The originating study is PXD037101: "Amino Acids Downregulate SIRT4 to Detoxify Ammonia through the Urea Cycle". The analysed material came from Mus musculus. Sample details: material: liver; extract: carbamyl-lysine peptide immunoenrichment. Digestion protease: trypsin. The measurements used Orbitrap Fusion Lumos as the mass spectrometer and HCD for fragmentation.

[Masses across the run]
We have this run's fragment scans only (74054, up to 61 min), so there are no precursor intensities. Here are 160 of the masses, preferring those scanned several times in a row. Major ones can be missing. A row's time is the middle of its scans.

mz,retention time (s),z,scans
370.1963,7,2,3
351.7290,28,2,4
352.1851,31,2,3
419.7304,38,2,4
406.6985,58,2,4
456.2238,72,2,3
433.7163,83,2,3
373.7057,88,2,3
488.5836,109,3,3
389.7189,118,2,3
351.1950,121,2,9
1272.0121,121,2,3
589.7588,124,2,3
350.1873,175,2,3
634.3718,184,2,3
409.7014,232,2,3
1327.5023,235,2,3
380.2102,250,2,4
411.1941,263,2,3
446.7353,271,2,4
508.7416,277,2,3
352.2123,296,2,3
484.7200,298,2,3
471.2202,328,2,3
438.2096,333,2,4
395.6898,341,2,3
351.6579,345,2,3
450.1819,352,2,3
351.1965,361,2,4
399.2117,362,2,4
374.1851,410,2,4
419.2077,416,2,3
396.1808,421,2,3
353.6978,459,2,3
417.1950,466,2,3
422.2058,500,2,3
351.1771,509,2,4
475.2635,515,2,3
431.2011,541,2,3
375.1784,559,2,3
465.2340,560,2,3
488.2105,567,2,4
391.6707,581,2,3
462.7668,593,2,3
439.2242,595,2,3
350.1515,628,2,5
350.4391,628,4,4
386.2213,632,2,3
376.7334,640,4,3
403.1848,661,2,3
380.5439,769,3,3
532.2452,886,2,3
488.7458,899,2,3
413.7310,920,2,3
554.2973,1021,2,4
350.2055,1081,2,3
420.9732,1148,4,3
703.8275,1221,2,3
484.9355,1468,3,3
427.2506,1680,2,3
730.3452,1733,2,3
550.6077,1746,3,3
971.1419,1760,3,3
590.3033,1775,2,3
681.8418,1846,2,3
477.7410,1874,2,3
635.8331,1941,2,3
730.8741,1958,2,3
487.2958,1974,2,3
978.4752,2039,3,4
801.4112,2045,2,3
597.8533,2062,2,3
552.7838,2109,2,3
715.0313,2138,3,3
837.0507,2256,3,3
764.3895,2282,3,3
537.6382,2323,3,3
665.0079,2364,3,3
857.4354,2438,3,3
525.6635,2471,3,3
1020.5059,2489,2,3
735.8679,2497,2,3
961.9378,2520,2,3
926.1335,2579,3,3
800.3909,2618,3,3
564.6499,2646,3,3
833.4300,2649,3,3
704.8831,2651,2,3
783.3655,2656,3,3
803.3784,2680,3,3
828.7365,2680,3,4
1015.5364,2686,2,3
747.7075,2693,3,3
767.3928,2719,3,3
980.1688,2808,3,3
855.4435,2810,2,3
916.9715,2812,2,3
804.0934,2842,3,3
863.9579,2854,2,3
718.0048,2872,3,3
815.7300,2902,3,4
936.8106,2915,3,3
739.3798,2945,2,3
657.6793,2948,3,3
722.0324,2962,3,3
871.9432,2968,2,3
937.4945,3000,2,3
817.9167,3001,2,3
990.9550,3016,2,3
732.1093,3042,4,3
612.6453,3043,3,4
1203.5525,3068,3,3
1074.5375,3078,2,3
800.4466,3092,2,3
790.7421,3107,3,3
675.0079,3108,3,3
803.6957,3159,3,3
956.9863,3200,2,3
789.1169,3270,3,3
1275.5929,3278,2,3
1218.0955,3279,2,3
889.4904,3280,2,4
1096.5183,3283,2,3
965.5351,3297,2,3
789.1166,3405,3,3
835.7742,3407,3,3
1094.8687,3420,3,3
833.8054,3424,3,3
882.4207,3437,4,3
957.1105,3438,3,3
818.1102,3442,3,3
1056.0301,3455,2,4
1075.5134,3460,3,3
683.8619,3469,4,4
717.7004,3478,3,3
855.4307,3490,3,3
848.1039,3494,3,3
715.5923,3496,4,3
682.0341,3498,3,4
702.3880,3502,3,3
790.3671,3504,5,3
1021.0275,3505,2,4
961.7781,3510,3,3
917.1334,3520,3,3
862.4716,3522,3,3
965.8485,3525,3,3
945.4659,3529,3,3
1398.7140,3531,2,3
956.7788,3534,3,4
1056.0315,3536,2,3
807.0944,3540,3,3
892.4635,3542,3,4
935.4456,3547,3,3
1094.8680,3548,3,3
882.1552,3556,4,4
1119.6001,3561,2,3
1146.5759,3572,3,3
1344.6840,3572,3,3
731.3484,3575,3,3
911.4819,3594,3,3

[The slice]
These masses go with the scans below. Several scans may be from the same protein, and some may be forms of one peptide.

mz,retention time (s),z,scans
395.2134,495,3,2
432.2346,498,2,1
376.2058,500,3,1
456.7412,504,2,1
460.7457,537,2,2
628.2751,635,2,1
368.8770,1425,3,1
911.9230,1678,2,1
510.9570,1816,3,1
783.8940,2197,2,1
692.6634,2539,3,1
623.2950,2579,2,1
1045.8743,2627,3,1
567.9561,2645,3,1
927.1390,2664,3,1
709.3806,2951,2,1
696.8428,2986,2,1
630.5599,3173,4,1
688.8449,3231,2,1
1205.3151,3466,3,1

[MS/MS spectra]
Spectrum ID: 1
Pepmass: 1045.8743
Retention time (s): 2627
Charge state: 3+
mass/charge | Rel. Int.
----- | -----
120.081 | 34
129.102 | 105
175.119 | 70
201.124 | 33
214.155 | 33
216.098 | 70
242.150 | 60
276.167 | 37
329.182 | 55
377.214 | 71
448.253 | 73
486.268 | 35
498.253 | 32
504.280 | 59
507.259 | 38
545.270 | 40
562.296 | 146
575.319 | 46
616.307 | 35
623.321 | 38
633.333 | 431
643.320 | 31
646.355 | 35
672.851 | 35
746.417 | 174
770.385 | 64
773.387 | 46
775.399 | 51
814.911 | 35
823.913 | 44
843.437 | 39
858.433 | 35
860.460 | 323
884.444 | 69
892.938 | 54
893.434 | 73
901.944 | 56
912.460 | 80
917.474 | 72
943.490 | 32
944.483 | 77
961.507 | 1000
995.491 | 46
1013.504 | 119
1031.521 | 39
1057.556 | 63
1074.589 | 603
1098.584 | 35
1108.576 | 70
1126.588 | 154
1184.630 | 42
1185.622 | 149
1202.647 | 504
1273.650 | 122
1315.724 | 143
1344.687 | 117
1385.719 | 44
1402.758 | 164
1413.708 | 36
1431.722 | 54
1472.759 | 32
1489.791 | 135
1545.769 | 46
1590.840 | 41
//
Candidate sequences:
#1 LDKFAAEHTIFASNTSSLQITNIANATTR (prob. 0.99)
Source protein: Hydroxyacyl-coenzyme A dehydrogenase, mitochondrial (Hadh, Q61425)
Explained peaks: 961.507 y9, 1074.589 y10, 1202.647 y11, 633.333 y6, 860.460 y8, 746.417 y7, 1402.758 y13, 1126.588 b10, 1185.622 y11-NH3, 562.296 y5, 1315.724 y12, 1489.791 y14, 1273.650 b11, 1013.504 b9, 1344.687 b12, 912.460 b8, 944.483 y9-NH3, 448.253 y4, 377.214 y3, 175.119 y1, 1108.576 b10-H2O, 216.098 internal-NT, 1057.556 y10-NH3, 242.150 internal-LQ, 504.280 b4, 901.944 b17-H2O^2+, 329.182 internal-SLQ, 1431.722 b13, 775.399 b7, 773.387 b14^2+, 995.491 b9-H2O, 575.319 b5, 1545.769 b14, 823.913 b15^2+, 1385.719 y13-NH3, 1184.630 y11-H2O, 1590.840 y15, 545.270 y5-NH3, 843.437 y8-NH3, 1031.521 b19^2+, 507.259 b9^2+, 276.167 y2, 1413.708 b13-H2O, 646.355 b6, 616.307 y6-NH3, 486.268 b4-H2O, 814.911 b15-H2O^2+, 672.851 b12^2+, 858.433 b16-H2O^2+, 120.081 immonium F, 214.155 internal-LQ-CO, 201.124 a2, 498.253 b9-H2O^2+, 1472.759 y14-NH3, 943.490 y9-H2O

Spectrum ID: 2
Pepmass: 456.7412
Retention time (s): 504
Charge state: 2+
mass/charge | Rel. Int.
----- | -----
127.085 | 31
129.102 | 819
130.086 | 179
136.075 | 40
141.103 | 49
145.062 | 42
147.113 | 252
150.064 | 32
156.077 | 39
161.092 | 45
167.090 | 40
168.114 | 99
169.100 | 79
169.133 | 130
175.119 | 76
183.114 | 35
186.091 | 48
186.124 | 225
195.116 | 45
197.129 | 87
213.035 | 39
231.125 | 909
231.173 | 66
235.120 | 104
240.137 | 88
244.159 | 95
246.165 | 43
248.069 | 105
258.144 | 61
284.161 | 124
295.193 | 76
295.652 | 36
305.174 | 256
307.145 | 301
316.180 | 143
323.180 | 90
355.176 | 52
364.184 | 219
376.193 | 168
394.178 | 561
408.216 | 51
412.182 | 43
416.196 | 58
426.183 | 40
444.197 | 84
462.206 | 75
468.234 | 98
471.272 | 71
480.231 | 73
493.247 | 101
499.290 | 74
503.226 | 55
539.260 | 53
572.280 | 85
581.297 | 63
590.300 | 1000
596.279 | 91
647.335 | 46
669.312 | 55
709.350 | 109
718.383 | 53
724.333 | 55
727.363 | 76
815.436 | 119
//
Candidate sequences:
#1 GKHPVSC[+57.0215]K (prob. 0.99)
Source protein: Hydroxyacyl-coenzyme A dehydrogenase, mitochondrial (Hadh, Q61425)
Explained peaks: 590.300 y5, 129.102 y1-H2O, 394.178 y3, 307.145 y2, 305.174 b3-H2O, 147.113 y1, 186.124 b2, 364.184 y6^2+, 130.086 y1-NH3, 169.133 internal-PV-CO, 284.161 internal-PVS, 709.350 y6-H2O, 248.069 internal-SC[+57.0215], 235.120 internal-HP, 493.247 y4, 168.114 b2-H2O, 197.129 internal-PV, 444.197 internal-PVSC[+57.0215], 169.100 b2-NH3, 295.193 a3, 727.363 y6, 355.176 y6-H2O^2+, 295.652 y5^2+

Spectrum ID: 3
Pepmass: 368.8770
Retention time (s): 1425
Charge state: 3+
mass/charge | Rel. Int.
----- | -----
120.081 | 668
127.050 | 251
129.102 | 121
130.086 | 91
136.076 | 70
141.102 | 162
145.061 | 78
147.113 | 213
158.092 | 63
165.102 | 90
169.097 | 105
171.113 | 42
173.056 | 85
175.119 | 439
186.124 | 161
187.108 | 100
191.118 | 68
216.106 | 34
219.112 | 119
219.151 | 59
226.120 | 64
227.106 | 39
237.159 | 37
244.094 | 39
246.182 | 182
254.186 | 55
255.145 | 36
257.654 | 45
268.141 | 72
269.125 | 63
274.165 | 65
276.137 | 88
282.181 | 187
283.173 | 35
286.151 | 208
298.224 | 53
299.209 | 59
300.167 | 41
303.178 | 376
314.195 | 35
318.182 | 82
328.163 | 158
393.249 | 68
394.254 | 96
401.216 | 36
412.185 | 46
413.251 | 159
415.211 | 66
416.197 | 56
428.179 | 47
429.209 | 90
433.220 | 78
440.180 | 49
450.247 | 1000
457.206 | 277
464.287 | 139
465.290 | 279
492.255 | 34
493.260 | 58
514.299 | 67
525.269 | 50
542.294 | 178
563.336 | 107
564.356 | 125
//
Candidate sequences:
#1 LK[+57.0215]NELFQR (prob. 0.65)
#2 [+57.0215]-LKNELFQR (prob. 0.25)
The doubt is over which residue is modified.
Source protein: Hydroxyacyl-coenzyme A dehydrogenase, mitochondrial (Hadh, Q61425)
Explained peaks for the leading candidate: 450.247 y3, 120.081 immonium F, 175.119 y1, 303.178 y2, 286.151 y2-NH3, 282.181 b2-NH3, 542.294 b4, 141.102 b2-H2O^2+, 413.251 b3, 563.336 y4, 429.209 internal-K[+57.0215]NE, 276.137 internal-FQ, 433.220 y3-NH3, 514.299 a4, 158.092 y1-NH3, 299.209 b2, 525.269 b4-NH3, 300.167 internal-K[+57.0215]N, 244.094 internal-NE

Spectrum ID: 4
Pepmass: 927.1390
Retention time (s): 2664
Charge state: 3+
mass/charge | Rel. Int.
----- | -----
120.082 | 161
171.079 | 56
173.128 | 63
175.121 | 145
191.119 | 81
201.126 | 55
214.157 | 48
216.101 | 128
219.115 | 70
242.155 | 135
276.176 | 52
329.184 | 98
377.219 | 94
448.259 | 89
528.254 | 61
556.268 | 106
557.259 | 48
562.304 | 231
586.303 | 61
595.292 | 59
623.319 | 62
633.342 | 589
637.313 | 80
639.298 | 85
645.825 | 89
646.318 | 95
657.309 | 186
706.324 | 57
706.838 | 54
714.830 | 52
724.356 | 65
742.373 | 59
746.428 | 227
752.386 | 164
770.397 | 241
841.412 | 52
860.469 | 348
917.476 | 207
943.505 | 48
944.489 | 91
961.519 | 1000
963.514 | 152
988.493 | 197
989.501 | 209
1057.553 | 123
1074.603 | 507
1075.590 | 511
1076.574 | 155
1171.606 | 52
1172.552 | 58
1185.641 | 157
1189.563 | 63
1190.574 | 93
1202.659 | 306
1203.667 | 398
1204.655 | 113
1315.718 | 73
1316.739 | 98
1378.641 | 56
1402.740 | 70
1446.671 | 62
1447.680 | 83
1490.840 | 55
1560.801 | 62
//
Relative to scan 1, this peptide measures about 356.21 Da lighter. Shared peaks include scan 1's y5, y6, y7, y8, y9, y10, y11 and y12. Moved by the same mass: scan 1's b5 to 219.115 (b2 here), b9 to 657.309 (b6 here), b10 to 770.397 (b7 here), b12 to 988.493 (b9 here), b14 to 1189.563 (b11 here).
Candidate sequences:
#1 FAAEHTIFASNTSSLQITNIANATTR (prob. 0.99)
Source protein: Hydroxyacyl-coenzyme A dehydrogenase, mitochondrial (Hadh, Q61425)
Explained peaks: 961.519 y9, 633.342 y6, 1074.603 y10, 1203.667 y11 iso1, 860.469 y8, 1202.659 y11, 770.397 b7, 562.304 y5, 746.428 y7, 989.501 b9 iso1, 917.476 b8, 988.493 b9, 657.309 b6, 752.386 b7-H2O, 120.082 immonium F, 1185.641 y11-NH3, 175.121 y1, 242.155 internal-LQ, 216.101 internal-NT, 1057.553 y10-NH3, 556.268 b5, 329.184 internal-SLQ, 377.219 y3, 944.489 y9-NH3, 448.259 y4, 645.825 b12^2+, 639.298 b6-H2O, 1447.680 b14-NH3, 191.119 a2, 637.313 b12-NH3^2+, 1315.718 y12, 219.115 b2, 1189.563 b11, 1446.671 b14-H2O, 595.292 b11^2+, 1172.552 b11-NH3, 201.126 internal-SL, 214.157 internal-LQ-CO, 943.505 y9-H2O

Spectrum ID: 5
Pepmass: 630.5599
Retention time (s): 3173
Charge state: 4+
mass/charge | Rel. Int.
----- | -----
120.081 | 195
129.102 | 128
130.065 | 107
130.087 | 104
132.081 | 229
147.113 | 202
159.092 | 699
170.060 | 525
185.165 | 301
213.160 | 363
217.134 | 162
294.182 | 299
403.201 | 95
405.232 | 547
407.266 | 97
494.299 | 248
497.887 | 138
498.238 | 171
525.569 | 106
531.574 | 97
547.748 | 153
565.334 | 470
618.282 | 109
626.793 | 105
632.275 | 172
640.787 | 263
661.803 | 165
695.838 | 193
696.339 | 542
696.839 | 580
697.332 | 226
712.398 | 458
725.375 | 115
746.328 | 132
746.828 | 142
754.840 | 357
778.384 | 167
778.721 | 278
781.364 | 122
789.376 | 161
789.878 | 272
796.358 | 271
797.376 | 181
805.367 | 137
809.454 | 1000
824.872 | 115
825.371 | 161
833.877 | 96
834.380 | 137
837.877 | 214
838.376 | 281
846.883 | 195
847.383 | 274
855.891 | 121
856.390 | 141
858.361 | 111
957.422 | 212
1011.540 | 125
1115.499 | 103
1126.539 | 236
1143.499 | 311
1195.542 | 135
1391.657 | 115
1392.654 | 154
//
Candidate sequences:
#1 WC[+57.0215]ERPEWVHLDTTPFASLFK (prob. 0.99)
Source protein: Glucose-6-phosphatase catalytic subunit 1 (G6pc1, P35576)
Explained peaks: 809.454 y7, 159.092 immonium W, 405.232 y7^2+, 565.334 y5, 712.398 y6, 754.840 b11^2+, 1143.499 b8, 294.182 y2, 778.721 y19^3+ iso1, 847.383 b13-NH3^2+, 796.358 b12-H2O^2+, 640.787 b9^2+, 494.299 y4, 697.332 b10^2+, 147.113 y1, 846.883 b13-H2O^2+, 120.081 immonium F, 632.275 b9-NH3^2+, 778.384 y19^3+, 746.828 b11-NH3^2+ iso1, 856.390 b13^2+ iso1, 805.367 b12^2+, 746.328 b11-NH3^2+, 129.102 y1-H2O, 1011.540 y9, 855.891 b13^2+, 858.361 b6, 130.087 y1-NH3, 407.266 y3, 403.201 internal-PFAS

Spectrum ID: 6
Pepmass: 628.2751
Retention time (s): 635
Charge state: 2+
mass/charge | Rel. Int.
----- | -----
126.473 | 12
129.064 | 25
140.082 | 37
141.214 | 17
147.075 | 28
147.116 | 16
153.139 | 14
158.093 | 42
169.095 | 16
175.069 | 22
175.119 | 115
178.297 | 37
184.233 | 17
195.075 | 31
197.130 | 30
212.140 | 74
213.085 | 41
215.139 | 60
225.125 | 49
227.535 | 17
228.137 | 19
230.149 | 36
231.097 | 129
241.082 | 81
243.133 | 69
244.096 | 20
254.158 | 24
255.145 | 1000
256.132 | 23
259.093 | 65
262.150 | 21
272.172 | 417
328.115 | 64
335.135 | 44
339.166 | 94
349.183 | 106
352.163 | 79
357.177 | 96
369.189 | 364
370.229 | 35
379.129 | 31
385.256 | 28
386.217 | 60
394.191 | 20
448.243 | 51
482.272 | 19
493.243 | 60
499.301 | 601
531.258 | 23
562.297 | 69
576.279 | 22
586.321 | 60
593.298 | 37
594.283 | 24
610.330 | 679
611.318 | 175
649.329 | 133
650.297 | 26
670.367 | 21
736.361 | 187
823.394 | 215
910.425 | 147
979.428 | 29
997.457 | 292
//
Candidate sequences:
#1 EESSSSSNVSSR (prob. 0.99)
Source protein: Transcription elongation factor A protein 1 (Tcea1, P10711)
Explained peaks: 997.457 y10, 823.394 y8, 736.361 y7, 910.425 y9, 649.329 y6, 231.097 a2, 175.119 y1, 349.183 y3, 241.082 b2-H2O, 562.297 y5, 259.093 b2, 328.115 b3-H2O, 158.093 y1-NH3, 262.150 y2

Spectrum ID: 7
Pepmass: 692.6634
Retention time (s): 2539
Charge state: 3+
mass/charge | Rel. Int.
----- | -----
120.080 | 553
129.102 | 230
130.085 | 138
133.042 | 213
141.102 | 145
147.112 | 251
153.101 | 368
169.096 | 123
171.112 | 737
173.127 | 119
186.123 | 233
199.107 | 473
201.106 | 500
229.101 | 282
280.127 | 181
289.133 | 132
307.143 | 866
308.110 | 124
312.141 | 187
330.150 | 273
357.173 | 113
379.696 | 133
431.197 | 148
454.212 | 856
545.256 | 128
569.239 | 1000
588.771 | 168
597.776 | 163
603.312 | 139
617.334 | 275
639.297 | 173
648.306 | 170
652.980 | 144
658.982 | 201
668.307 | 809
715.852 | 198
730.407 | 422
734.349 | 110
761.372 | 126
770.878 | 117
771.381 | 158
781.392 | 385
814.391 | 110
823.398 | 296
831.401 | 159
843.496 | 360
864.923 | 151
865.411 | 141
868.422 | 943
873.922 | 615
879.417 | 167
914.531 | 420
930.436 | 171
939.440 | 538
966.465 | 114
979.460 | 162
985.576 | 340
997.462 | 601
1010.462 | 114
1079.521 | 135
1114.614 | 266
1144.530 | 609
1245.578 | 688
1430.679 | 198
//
Candidate sequences:
#1 TPMTSQK[+57.0215]TFESLVDFC[+57.0215]K (prob. 0.90)
Source protein: Hydroxyacyl-coenzyme A dehydrogenase, mitochondrial (Hadh, Q61425)
Explained peaks: 569.239 y4, 868.422 y7, 307.143 y2, 454.212 y3, 668.307 y5, 171.112 a2, 1245.578 y10, 873.922 y14^2+, 1144.530 y9, 997.462 y8, 120.080 immonium F, 939.440 y15^2+, 201.106 internal-PM-CO, 199.107 b2, 781.392 y6, 823.398 y13^2+, 229.101 internal-PM, 330.150 b3, 147.112 y1, 129.102 y1-H2O, 133.042 immonium C(cam), 658.982 y16^3+, 715.852 y11^2+, 312.141 b3-H2O, 639.297 b11-H2O^2+, 930.436 y15-H2O^2+, 648.306 b11^2+, 979.460 y8-H2O, 831.401 b7, 771.381 y12-H2O^2+ iso1, 864.923 y14-H2O^2+, 431.197 b4, 865.411 y14-NH3^2+, 130.085 y1-NH3, 1079.521 b9, 289.133 y2-H2O, 770.878 y12-H2O^2+

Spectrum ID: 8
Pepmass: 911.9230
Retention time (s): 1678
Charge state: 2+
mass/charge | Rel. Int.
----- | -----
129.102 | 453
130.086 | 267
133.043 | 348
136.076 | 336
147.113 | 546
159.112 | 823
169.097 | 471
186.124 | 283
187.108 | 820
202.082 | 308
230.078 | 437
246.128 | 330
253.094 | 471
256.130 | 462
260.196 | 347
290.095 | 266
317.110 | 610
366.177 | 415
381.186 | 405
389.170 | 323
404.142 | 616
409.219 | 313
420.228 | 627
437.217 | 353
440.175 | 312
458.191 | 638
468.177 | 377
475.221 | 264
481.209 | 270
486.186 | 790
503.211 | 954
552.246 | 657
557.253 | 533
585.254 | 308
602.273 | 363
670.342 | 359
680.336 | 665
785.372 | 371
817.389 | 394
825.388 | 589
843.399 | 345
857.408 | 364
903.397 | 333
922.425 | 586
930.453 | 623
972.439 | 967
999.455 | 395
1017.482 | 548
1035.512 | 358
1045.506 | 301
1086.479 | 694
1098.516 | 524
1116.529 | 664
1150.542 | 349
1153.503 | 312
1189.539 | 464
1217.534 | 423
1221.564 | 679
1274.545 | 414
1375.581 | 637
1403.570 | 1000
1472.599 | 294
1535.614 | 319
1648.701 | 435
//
Candidate sequences:
#1 VSSDNVADLHDKYSSVS (prob. 0.99)
Source protein: Proteasome subunit beta type-5 (Psmb5, O55234)
Explained peaks: 503.211 b5, 159.112 a2, 187.108 b2, 486.186 b5-NH3, 1221.564 y11, 404.142 internal-SSDN, 317.110 internal-SDN, 922.425 y8, 1017.482 y9-H2O, 169.097 b2-H2O, 256.130 b3-H2O, 366.177 internal-DLH, 381.186 internal-HDK, 785.372 y7, 602.273 b6, 670.342 y6, 1035.512 y9, 437.217 internal-ADLH, 1150.542 y10, 136.076 immonium Y, 903.397 prec-NH3^2+, 389.170 b4, 1153.503 b11, 585.254 b6-NH3

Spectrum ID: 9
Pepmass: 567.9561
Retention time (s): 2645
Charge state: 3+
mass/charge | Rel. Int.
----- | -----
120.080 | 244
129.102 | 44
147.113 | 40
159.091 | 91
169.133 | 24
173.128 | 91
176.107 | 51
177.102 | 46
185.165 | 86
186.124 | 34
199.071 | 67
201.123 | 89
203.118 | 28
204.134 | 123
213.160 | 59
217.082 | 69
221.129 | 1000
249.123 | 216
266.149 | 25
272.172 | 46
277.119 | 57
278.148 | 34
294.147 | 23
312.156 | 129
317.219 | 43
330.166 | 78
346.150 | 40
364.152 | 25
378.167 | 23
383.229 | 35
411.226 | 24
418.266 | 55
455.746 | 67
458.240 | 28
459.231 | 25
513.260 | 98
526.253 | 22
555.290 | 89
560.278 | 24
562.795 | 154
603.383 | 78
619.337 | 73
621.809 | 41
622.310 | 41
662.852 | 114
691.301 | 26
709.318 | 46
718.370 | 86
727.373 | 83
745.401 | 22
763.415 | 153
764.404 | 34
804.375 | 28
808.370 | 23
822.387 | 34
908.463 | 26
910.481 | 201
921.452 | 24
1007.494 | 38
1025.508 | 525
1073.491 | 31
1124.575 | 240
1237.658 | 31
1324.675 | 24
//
Candidate sequences:
#1 TFESLVDFC[+57.0215]K[+57.0215]TLGK (prob. 0.90)
Source protein: Hydroxyacyl-coenzyme A dehydrogenase, mitochondrial (Hadh, Q61425)
Explained peaks: 221.129 a2, 1025.508 y8, 120.080 immonium F, 1124.575 y9, 249.123 b2, 910.481 y7, 562.795 y9^2+, 763.415 y6, 312.156 internal-ESL-H2O, 204.134 y2, 662.852 y11^2+, 513.260 y8^2+, 201.123 y4-NH3^2+, 185.165 internal-LV-CO, 718.370 y12-H2O^2+, 727.373 y12^2+, 330.166 internal-ESL, 603.383 y5, 619.337 y10^2+, 217.082 internal-ES, 455.746 y7^2+, 199.071 internal-ES-H2O, 213.160 internal-LV, 277.119 internal-FE, 418.266 y4, 129.102 y1-H2O, 317.219 y3, 147.113 y1, 1007.494 y8-H2O, 186.124 y2-H2O, 1237.658 y10, 364.152 internal-FES, 560.278 b5-H2O, 378.167 b3, 745.401 y6-H2O

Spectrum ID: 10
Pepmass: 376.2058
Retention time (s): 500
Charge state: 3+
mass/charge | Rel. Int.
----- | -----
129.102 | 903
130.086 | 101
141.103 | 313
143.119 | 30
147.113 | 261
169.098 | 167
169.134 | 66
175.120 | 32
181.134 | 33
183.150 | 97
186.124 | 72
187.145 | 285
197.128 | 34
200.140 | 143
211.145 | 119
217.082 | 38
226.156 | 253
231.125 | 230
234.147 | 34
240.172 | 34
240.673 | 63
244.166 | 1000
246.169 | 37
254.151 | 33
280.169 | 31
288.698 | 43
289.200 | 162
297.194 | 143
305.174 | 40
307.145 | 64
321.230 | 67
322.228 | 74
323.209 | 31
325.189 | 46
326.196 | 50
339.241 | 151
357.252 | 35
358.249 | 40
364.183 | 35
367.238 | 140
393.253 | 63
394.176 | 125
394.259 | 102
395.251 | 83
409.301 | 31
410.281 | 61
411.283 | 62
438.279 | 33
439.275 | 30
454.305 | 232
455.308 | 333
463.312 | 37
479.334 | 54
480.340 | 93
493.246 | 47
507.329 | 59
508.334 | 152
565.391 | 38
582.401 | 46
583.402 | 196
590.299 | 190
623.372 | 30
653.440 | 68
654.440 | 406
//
Against scan 2, this peptide measures about 214.13 Da heavier. Recurring here: that scan's y1, y2, y3, y4, y5 and y6^2+.
Candidate sequences:
#1 TLGKHPVSC[+57.0215]K (prob. 0.99)
Source protein: Hydroxyacyl-coenzyme A dehydrogenase, mitochondrial (Hadh, Q61425)
Explained peaks: 244.166 a3, 129.102 y1-H2O, 187.145 a2, 147.113 y1, 590.299 y5, 394.176 y3, 130.086 y1-NH3, 307.145 y2, 493.246 y4, 364.183 y6^2+, 197.128 b2-H2O, 254.151 b3-H2O

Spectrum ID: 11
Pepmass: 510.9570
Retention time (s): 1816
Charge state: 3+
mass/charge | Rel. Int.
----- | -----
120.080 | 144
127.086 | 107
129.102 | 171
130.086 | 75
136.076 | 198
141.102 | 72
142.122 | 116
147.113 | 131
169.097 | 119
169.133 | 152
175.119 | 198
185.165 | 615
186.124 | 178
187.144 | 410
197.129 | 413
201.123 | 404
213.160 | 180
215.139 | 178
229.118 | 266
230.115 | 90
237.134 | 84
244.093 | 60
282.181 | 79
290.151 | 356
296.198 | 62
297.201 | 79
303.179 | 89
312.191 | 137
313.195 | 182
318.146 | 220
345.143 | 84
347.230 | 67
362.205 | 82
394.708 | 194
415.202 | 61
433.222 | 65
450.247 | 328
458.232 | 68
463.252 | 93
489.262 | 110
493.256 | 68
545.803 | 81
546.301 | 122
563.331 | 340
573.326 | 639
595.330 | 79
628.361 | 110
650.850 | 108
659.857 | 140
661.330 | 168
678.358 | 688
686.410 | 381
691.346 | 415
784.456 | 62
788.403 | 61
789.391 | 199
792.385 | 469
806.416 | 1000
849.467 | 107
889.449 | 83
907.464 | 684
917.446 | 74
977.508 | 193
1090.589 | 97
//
Candidate sequences:
#1 LVEVIK[+57.0215]TPMTSQK (prob. 0.90)
Source protein: Hydroxyacyl-coenzyme A dehydrogenase, mitochondrial (Hadh, Q61425)
Explained peaks: 185.165 a2, 792.385 y7, 691.346 y6, 977.508 y8, 213.160 b2, 129.102 y1-H2O, 659.857 y11^2+, 147.113 y1, 489.262 y8^2+, 650.850 y11-H2O^2+, 1090.589 y9, 463.252 y4, 362.205 y3, 545.803 y9^2+, 595.330 y10^2+, 130.086 y1-NH3

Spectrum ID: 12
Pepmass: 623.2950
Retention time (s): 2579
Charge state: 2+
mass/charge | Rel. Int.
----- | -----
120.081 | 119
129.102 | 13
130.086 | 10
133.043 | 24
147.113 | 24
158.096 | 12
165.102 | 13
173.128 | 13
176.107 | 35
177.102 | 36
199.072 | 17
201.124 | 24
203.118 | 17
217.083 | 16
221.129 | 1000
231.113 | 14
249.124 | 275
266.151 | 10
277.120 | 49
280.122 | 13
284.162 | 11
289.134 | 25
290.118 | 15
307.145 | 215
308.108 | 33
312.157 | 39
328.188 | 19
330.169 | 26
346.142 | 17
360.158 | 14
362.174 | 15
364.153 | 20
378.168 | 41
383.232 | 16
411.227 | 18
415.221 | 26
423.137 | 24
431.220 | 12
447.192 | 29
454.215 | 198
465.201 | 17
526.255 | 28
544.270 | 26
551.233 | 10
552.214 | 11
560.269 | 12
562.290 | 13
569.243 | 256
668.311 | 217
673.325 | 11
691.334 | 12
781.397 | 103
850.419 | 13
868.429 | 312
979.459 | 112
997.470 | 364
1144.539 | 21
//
Relative to scan 9, this peptide measures about 456.27 Da lighter. Recurring here: scan 9's b2, b3 and y1. Shifted by that mass: that scan's y6 to 307.145 (y2 here), y7 to 454.215 (y3 here), y8 to 569.243 (y4 here), y9 to 668.311 (y5 here), y10 to 781.397 (y6 here).
Candidate sequences:
#1 TFESLVDFC[+57.0215]K (prob. 0.99)
Source protein: Hydroxyacyl-coenzyme A dehydrogenase, mitochondrial (Hadh, Q61425)
Explained peaks: 221.129 a2, 997.470 y8, 868.429 y7, 249.124 b2, 569.243 y4, 668.311 y5, 307.145 y2, 454.215 y3, 120.081 immonium F, 979.459 y8-H2O, 781.397 y6, 277.120 internal-FE, 378.168 b3, 312.157 internal-ESL-H2O, 308.108 internal-FC[+57.0215], 447.192 b4-H2O, 330.169 internal-ESL, 415.221 internal-SLVD, 289.134 y2-H2O, 133.043 immonium C(cam), 147.113 y1, 201.124 internal-SL, 423.137 internal-DFC[+57.0215], 1144.539 y9, 364.153 internal-FES, 328.188 internal-LVD, 465.201 b4, 346.142 internal-FES-H2O, 199.072 internal-ES-H2O, 217.083 internal-ES, 362.174 internal-VDF, 290.118 y2-NH3, 360.158 b3-H2O, 231.113 b2-H2O, 173.128 internal-SL-CO, 129.102 y1-H2O, 850.419 y7-H2O, 552.214 y4-NH3, 130.086 y1-NH3, 551.233 y4-H2O

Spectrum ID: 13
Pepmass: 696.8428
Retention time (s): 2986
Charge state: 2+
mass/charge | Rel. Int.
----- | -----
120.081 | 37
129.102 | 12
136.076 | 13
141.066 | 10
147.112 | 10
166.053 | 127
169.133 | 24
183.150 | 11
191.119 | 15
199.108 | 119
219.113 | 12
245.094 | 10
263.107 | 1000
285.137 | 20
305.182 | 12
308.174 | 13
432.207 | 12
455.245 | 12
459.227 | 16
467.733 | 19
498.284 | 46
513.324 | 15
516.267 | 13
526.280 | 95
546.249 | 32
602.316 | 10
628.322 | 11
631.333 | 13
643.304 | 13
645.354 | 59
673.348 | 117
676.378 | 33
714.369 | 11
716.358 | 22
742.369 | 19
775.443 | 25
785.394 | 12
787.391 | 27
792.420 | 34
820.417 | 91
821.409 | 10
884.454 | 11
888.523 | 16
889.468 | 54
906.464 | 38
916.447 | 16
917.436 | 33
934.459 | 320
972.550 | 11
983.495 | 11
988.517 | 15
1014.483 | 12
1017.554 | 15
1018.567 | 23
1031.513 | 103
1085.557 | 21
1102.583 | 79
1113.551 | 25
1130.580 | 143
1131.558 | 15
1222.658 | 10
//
Candidate sequences:
#1 FAGLHFFNPVPM[+15.9949] (prob. 0.85)
#2 FAGLHFFNPVP[+15.9949]M (prob. 0.10)
The doubt is over which residue is modified.
Source protein: Hydroxyacyl-coenzyme A dehydrogenase, mitochondrial (Hadh, Q61425)
Explained peaks for the leading candidate: 263.107 y2, 934.459 b8, 1130.580 b10, 166.053 y1, 199.108 y2-CH4SO, 673.348 b6, 1031.513 b9, 526.280 b5, 820.417 b7, 1102.583 a10, 645.354 a6, 498.284 a5, 906.464 a8, 120.081 immonium F, 792.420 a7, 917.436 b8-NH3, 546.249 internal-HFFN, 1113.551 b10-NH3, 285.137 internal-HF, 467.733 b8^2+, 916.447 b8-H2O, 459.227 y4, 191.119 a2, 308.174 internal-GLH, 432.207 internal-HFF, 219.113 b2, 1014.483 b9-NH3, 245.094 y2-H2O

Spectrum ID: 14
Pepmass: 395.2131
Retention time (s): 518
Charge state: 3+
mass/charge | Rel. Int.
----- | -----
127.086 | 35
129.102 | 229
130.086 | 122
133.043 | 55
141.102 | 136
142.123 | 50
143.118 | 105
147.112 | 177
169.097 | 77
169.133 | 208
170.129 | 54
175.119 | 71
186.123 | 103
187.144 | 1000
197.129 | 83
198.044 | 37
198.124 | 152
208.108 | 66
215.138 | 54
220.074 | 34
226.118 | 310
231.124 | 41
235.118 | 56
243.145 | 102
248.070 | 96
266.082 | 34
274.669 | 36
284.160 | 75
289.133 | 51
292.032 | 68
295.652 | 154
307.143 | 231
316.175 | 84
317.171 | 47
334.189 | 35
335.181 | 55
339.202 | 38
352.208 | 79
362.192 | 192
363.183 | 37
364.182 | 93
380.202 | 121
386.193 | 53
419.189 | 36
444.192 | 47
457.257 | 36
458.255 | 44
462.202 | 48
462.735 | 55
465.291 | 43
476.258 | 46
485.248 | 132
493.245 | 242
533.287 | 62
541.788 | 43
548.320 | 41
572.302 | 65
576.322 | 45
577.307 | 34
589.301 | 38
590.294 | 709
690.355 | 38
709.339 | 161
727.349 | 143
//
Against scan 10, this peptide measures about 57.02 Da heavier. Shared peaks include that scan's y1, y2, y4, y5 and y6^2+.
Candidate sequences:
#1 TLGK[+57.0215]HPVSC[+57.0215]K (prob. 0.75)
Source protein: Hydroxyacyl-coenzyme A dehydrogenase, mitochondrial (Hadh, Q61425), if the peptide is right
Explained peaks: 187.144 a2, 590.294 y5, 493.245 y4, 307.143 y2, 129.102 y1-H2O, 147.112 y1, 709.339 y6-H2O, 295.652 y5^2+, 727.349 y6, 485.248 y8^2+, 130.086 y1-NH3, 380.202 internal-GK[+57.0215]H, 243.145 internal-GK[+57.0215], 248.070 internal-SC[+57.0215], 364.182 y6^2+, 197.129 b2-H2O, 284.160 internal-PVS, 533.287 y9-NH3^2+, 235.118 internal-HP, 133.043 immonium C(cam), 215.138 b2, 289.133 y2-H2O, 444.192 internal-PVSC[+57.0215], 576.322 b5-H2O, 541.788 y9^2+, 334.189 internal-HPV, 220.074 internal-SC[+57.0215]-CO, 577.307 b5-NH3

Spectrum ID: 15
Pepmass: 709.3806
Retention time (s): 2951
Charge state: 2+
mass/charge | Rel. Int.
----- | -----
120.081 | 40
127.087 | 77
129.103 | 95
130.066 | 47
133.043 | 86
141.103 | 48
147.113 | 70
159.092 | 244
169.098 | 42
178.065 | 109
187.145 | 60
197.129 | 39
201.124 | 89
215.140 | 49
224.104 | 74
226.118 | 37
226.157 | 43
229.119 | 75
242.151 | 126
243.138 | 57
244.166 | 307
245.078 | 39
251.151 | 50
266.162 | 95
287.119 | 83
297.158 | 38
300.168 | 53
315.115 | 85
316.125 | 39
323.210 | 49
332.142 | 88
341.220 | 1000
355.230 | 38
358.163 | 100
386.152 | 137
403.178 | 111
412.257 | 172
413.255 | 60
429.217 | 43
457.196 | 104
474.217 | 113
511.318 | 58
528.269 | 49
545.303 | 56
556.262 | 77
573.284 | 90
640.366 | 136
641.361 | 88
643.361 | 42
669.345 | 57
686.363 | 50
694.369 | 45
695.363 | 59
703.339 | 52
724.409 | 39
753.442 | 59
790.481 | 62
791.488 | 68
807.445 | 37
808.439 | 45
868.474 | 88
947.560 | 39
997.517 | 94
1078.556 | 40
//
Candidate sequences:
#1 KHIWPNVPDPSK (prob. 0.40)
Source protein: Interleukin-6 receptor subunit beta (Il6st, Q00560), if the peptide is right
Explained peaks: 159.092 immonium W, 266.162 b2, 129.103 y1-H2O, 147.113 y1

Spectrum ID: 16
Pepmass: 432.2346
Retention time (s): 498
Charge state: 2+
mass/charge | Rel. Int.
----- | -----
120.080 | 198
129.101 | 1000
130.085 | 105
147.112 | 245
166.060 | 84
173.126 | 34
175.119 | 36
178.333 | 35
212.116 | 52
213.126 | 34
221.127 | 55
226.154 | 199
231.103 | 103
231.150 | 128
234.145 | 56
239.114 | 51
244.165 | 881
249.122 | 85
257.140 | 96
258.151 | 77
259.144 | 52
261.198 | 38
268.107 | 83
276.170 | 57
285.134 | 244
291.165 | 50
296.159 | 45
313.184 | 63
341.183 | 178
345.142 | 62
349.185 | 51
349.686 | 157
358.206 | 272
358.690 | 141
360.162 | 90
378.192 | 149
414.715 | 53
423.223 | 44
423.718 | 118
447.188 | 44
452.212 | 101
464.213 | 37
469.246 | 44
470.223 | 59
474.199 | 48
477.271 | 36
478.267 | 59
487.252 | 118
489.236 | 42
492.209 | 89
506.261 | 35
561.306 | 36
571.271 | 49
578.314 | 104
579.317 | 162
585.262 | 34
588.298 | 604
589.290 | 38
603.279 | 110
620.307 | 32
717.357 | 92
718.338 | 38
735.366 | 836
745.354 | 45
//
Candidate sequences:
#1 KFTENPK (prob. 0.99)
Source protein: Hydroxyacyl-coenzyme A dehydrogenase, mitochondrial (Hadh, Q61425)
Explained peaks: 129.101 y1-H2O, 244.165 y2, 735.366 y6, 588.298 y5, 358.206 y3, 147.112 y1, 226.154 y2-H2O, 120.080 immonium F, 341.183 y3-NH3, 487.252 y4, 423.718 prec-NH3^2+, 603.279 b5-NH3, 130.085 y1-NH3, 717.357 b6, 492.209 internal-FTEN, 249.122 internal-FT, 345.142 internal-TEN, 470.223 y4-NH3, 478.267 a4, 276.170 b2, 221.127 internal-FT-CO, 259.144 b2-NH3, 571.271 y5-NH3, 469.246 y4-H2O, 489.236 b4-NH3, 718.338 y6-NH3, 506.261 b4, 620.307 b5

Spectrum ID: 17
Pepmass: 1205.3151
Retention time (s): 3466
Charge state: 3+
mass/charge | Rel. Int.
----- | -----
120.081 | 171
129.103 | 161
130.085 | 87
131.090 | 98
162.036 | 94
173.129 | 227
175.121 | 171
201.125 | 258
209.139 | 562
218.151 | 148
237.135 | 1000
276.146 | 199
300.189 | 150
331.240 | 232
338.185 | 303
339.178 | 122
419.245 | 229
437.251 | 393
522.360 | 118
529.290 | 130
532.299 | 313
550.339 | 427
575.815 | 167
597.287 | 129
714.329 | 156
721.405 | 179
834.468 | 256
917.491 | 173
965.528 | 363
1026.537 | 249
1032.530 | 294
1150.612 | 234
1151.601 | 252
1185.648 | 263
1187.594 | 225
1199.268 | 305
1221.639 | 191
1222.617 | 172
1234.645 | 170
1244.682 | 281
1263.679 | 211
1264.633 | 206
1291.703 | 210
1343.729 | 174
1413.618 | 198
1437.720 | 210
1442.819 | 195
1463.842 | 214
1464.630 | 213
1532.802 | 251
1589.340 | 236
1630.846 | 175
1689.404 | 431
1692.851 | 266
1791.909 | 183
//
Candidate sequences:
#1 HVTVIGGGLMGAGIAQ[+0.9840]VAAATGHTVVLVDQTEDILAK (prob. 0.75)
Source protein: Hydroxyacyl-coenzyme A dehydrogenase, mitochondrial (Hadh, Q61425), if the peptide is right
Explained peaks: 237.135 b2, 209.139 a2, 1689.404 y35^2+, 550.339 b5, 437.251 b4, 965.528 b10, 338.185 b3, 1032.530 y9, 1244.682 y11, 1185.648 b26^2+, 201.125 y2-NH3, 834.468 b9, 1532.802 y32^2+, 1026.537 y20^2+, 1589.340 y33^2+, 1150.612 b13, 331.240 y3, 419.245 b4-H2O, 1263.679 b14, 1291.703 b28^2+, 1442.819 y13, 721.405 b8, 1343.729 y12, 917.491 y8, 575.815 b13^2+, 129.103 y1-H2O, 218.151 y2, 130.085 y1-NH3

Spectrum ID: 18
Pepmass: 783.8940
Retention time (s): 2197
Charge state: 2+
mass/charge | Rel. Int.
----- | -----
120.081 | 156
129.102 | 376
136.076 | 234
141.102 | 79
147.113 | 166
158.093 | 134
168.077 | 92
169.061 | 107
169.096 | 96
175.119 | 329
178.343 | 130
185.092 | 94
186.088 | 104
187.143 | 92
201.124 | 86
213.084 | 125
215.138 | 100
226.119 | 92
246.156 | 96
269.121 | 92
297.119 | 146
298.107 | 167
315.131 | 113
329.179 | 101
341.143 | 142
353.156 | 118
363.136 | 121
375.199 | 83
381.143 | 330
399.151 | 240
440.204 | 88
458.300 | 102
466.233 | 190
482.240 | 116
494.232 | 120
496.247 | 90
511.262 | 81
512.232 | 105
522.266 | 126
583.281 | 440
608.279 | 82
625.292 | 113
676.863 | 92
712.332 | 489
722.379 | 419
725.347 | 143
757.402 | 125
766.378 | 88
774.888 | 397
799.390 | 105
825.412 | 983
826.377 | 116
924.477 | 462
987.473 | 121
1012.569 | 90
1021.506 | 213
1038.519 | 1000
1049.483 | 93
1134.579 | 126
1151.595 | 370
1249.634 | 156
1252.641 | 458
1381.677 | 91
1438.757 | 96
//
Candidate sequences:
#1 QGETLNVLETGYSR (prob. 0.99)
Source protein: Extracellular matrix protein 1 (Ecm1, Q61508)
Explained peaks: 1038.519 y9, 825.412 y7, 712.332 y6, 924.477 y8, 1252.641 y11, 583.281 y5, 774.888 prec-H2O^2+, 1151.595 y10, 175.119 y1, 399.151 b4-NH3, 136.076 immonium Y, 1021.506 y9-NH3, 298.107 b3-NH3, 297.119 b3-H2O, 725.347 b7-NH3, 158.093 a2, 1134.579 y10-NH3, 482.240 y4, 315.131 b3, 625.292 b6-H2O, 169.061 b2-NH3, 512.232 b5-NH3, 186.088 b2, 329.179 internal-TLN, 215.138 internal-TL, 187.143 internal-TL-CO, 168.077 b2-H2O, 1381.677 y12

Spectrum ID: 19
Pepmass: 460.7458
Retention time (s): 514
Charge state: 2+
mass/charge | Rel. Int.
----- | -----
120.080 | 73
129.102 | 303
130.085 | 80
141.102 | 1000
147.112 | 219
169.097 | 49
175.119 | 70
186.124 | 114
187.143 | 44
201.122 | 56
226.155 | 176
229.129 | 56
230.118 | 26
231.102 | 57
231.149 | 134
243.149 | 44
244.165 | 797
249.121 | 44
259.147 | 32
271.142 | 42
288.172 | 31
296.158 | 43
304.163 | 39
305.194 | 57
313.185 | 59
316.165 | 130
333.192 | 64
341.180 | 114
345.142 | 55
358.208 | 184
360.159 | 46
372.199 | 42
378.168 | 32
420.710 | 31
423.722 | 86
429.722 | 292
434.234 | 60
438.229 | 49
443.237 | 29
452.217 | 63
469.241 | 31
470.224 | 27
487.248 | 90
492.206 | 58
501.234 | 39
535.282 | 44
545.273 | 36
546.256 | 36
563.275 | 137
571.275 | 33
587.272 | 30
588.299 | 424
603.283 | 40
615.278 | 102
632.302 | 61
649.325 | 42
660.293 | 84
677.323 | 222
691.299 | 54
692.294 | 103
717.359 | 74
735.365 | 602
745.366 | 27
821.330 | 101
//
Against scan 16, this peptide measures about 57.02 Da heavier. Recurring here: scan 16's y1, y2, y3, y4, y5 and y6. Shifted by that mass: scan 16's b2 to 333.192, b4 to 563.275, b5 to 677.323.
Candidate sequences:
#1 K[+57.0215]FTENPK (prob. 0.65)
#2 [+57.0215]-KFTENPK (prob. 0.25)
The doubt is over which residue is modified.
Source protein: Hydroxyacyl-coenzyme A dehydrogenase, mitochondrial (Hadh, Q61425)
Explained peaks for the leading candidate: 244.165 y2, 735.365 y6, 588.299 y5, 129.102 y1-H2O, 677.323 b5, 147.112 y1, 358.208 y3, 226.155 y2-H2O, 563.275 b4, 316.165 b2-NH3, 341.180 y3-NH3, 487.248 y4, 660.293 b5-NH3, 130.085 y1-NH3, 717.359 y6-H2O, 120.080 immonium F, 333.192 b2, 434.234 b3, 492.206 internal-FTEN, 305.194 a2, 345.142 internal-TEN, 249.121 internal-FT, 535.282 a4, 649.325 a5, 545.273 b4-H2O, 546.256 b4-NH3, 571.275 y5-NH3, 469.241 y4-H2O, 470.224 y4-NH3

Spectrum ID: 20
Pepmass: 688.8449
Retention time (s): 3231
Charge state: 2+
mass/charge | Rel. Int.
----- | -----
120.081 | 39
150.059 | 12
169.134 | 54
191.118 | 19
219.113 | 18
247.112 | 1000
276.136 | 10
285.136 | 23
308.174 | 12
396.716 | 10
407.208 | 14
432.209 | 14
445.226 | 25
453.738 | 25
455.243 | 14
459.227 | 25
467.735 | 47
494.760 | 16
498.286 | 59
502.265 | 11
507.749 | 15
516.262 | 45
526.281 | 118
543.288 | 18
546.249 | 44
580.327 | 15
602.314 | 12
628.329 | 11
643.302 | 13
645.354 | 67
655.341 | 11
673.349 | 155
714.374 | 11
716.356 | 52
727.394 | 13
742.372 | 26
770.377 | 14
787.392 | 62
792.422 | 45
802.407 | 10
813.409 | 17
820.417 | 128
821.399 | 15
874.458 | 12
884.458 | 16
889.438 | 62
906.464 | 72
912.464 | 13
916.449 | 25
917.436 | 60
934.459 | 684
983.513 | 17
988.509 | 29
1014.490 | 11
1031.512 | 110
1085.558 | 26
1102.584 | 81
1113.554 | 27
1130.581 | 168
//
Against scan 13, the neutral mass is about 16.00 Da lighter. The peaks in common include that scan's b2, b5, b6, b7, b8, b8^2+, b9 and b10. Shifted by that mass: scan 13's y1 to 150.059, y2 to 247.112.
Candidate sequences:
#1 FAGLHFFNPVPM (prob. 0.99)
Source protein: Hydroxyacyl-coenzyme A dehydrogenase, mitochondrial (Hadh, Q61425)
Explained peaks: 247.112 y2, 934.459 b8, 1130.581 b10, 673.349 b6, 820.417 b7, 526.281 b5, 1031.512 b9, 1102.584 a10, 906.464 a8, 645.354 a6, 917.436 b8-NH3, 498.286 a5, 467.735 b8^2+, 516.262 b9^2+, 792.422 a7, 546.249 internal-HFFN, 120.081 immonium F, 1113.554 b10-NH3, 916.449 b8-H2O, 285.136 internal-HF, 191.118 a2, 219.113 b2, 507.749 b9-NH3^2+, 455.243 internal-GLHF, 308.174 internal-GLH, 150.059 y1, 655.341 b6-H2O, 1014.490 b9-NH3, 802.407 b7-H2O, 276.136 b3

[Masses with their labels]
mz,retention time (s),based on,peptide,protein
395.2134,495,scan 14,TLGK[+57.0215]HPVSC[+57.0215]K (uncertain),"Hadh, if the peptide is right"
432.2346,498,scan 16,KFTENPK,Hadh
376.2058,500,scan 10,TLGKHPVSC[+57.0215]K,Hadh
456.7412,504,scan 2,GKHPVSC[+57.0215]K,Hadh
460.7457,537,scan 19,K[+57.0215]FTENPK (site uncertain),Hadh
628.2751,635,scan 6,EESSSSSNVSSR,Tcea1
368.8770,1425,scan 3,LK[+57.0215]NELFQR (site uncertain),Hadh
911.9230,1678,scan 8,VSSDNVADLHDKYSSVS,Psmb5
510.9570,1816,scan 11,LVEVIK[+57.0215]TPMTSQK,Hadh
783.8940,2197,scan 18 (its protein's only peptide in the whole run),QGETLNVLETGYSR,Ecm1 (rests on one peptide)
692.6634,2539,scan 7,TPMTSQK[+57.0215]TFESLVDFC[+57.0215]K,Hadh
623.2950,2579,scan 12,TFESLVDFC[+57.0215]K,Hadh
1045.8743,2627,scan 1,LDKFAAEHTIFASNTSSLQITNIANATTR,Hadh
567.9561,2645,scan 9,TFESLVDFC[+57.0215]K[+57.0215]TLGK,Hadh
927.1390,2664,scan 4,FAAEHTIFASNTSSLQITNIANATTR,Hadh
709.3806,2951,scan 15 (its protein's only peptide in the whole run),KHIWPNVPDPSK (only a guess),"Il6st, if the peptide is right (rests on one peptide)"
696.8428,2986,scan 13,FAGLHFFNPVPM[+15.9949] (site uncertain),Hadh
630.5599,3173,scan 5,WC[+57.0215]ERPEWVHLDTTPFASLFK,G6pc1
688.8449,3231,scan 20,FAGLHFFNPVPM,Hadh
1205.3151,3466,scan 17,HVTVIGGGLMGAGIAQ[+0.9840]VAAATGHTVVLVDQTEDILAK (uncertain),"Hadh, if the peptide is right"

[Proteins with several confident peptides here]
- Scans 1, 2, 3, 4, 7, 9, 10, 11, 12, 13, 16, 19 and 20: 11 peptides of Hydroxyacyl-coenzyme A dehydrogenase, mitochondrial (Hadh, Q61425). These scans cover residues 81-87, 126-162, 166-177 and 180-212 of its 314 residues. Scans 14 and 17 may belong here too.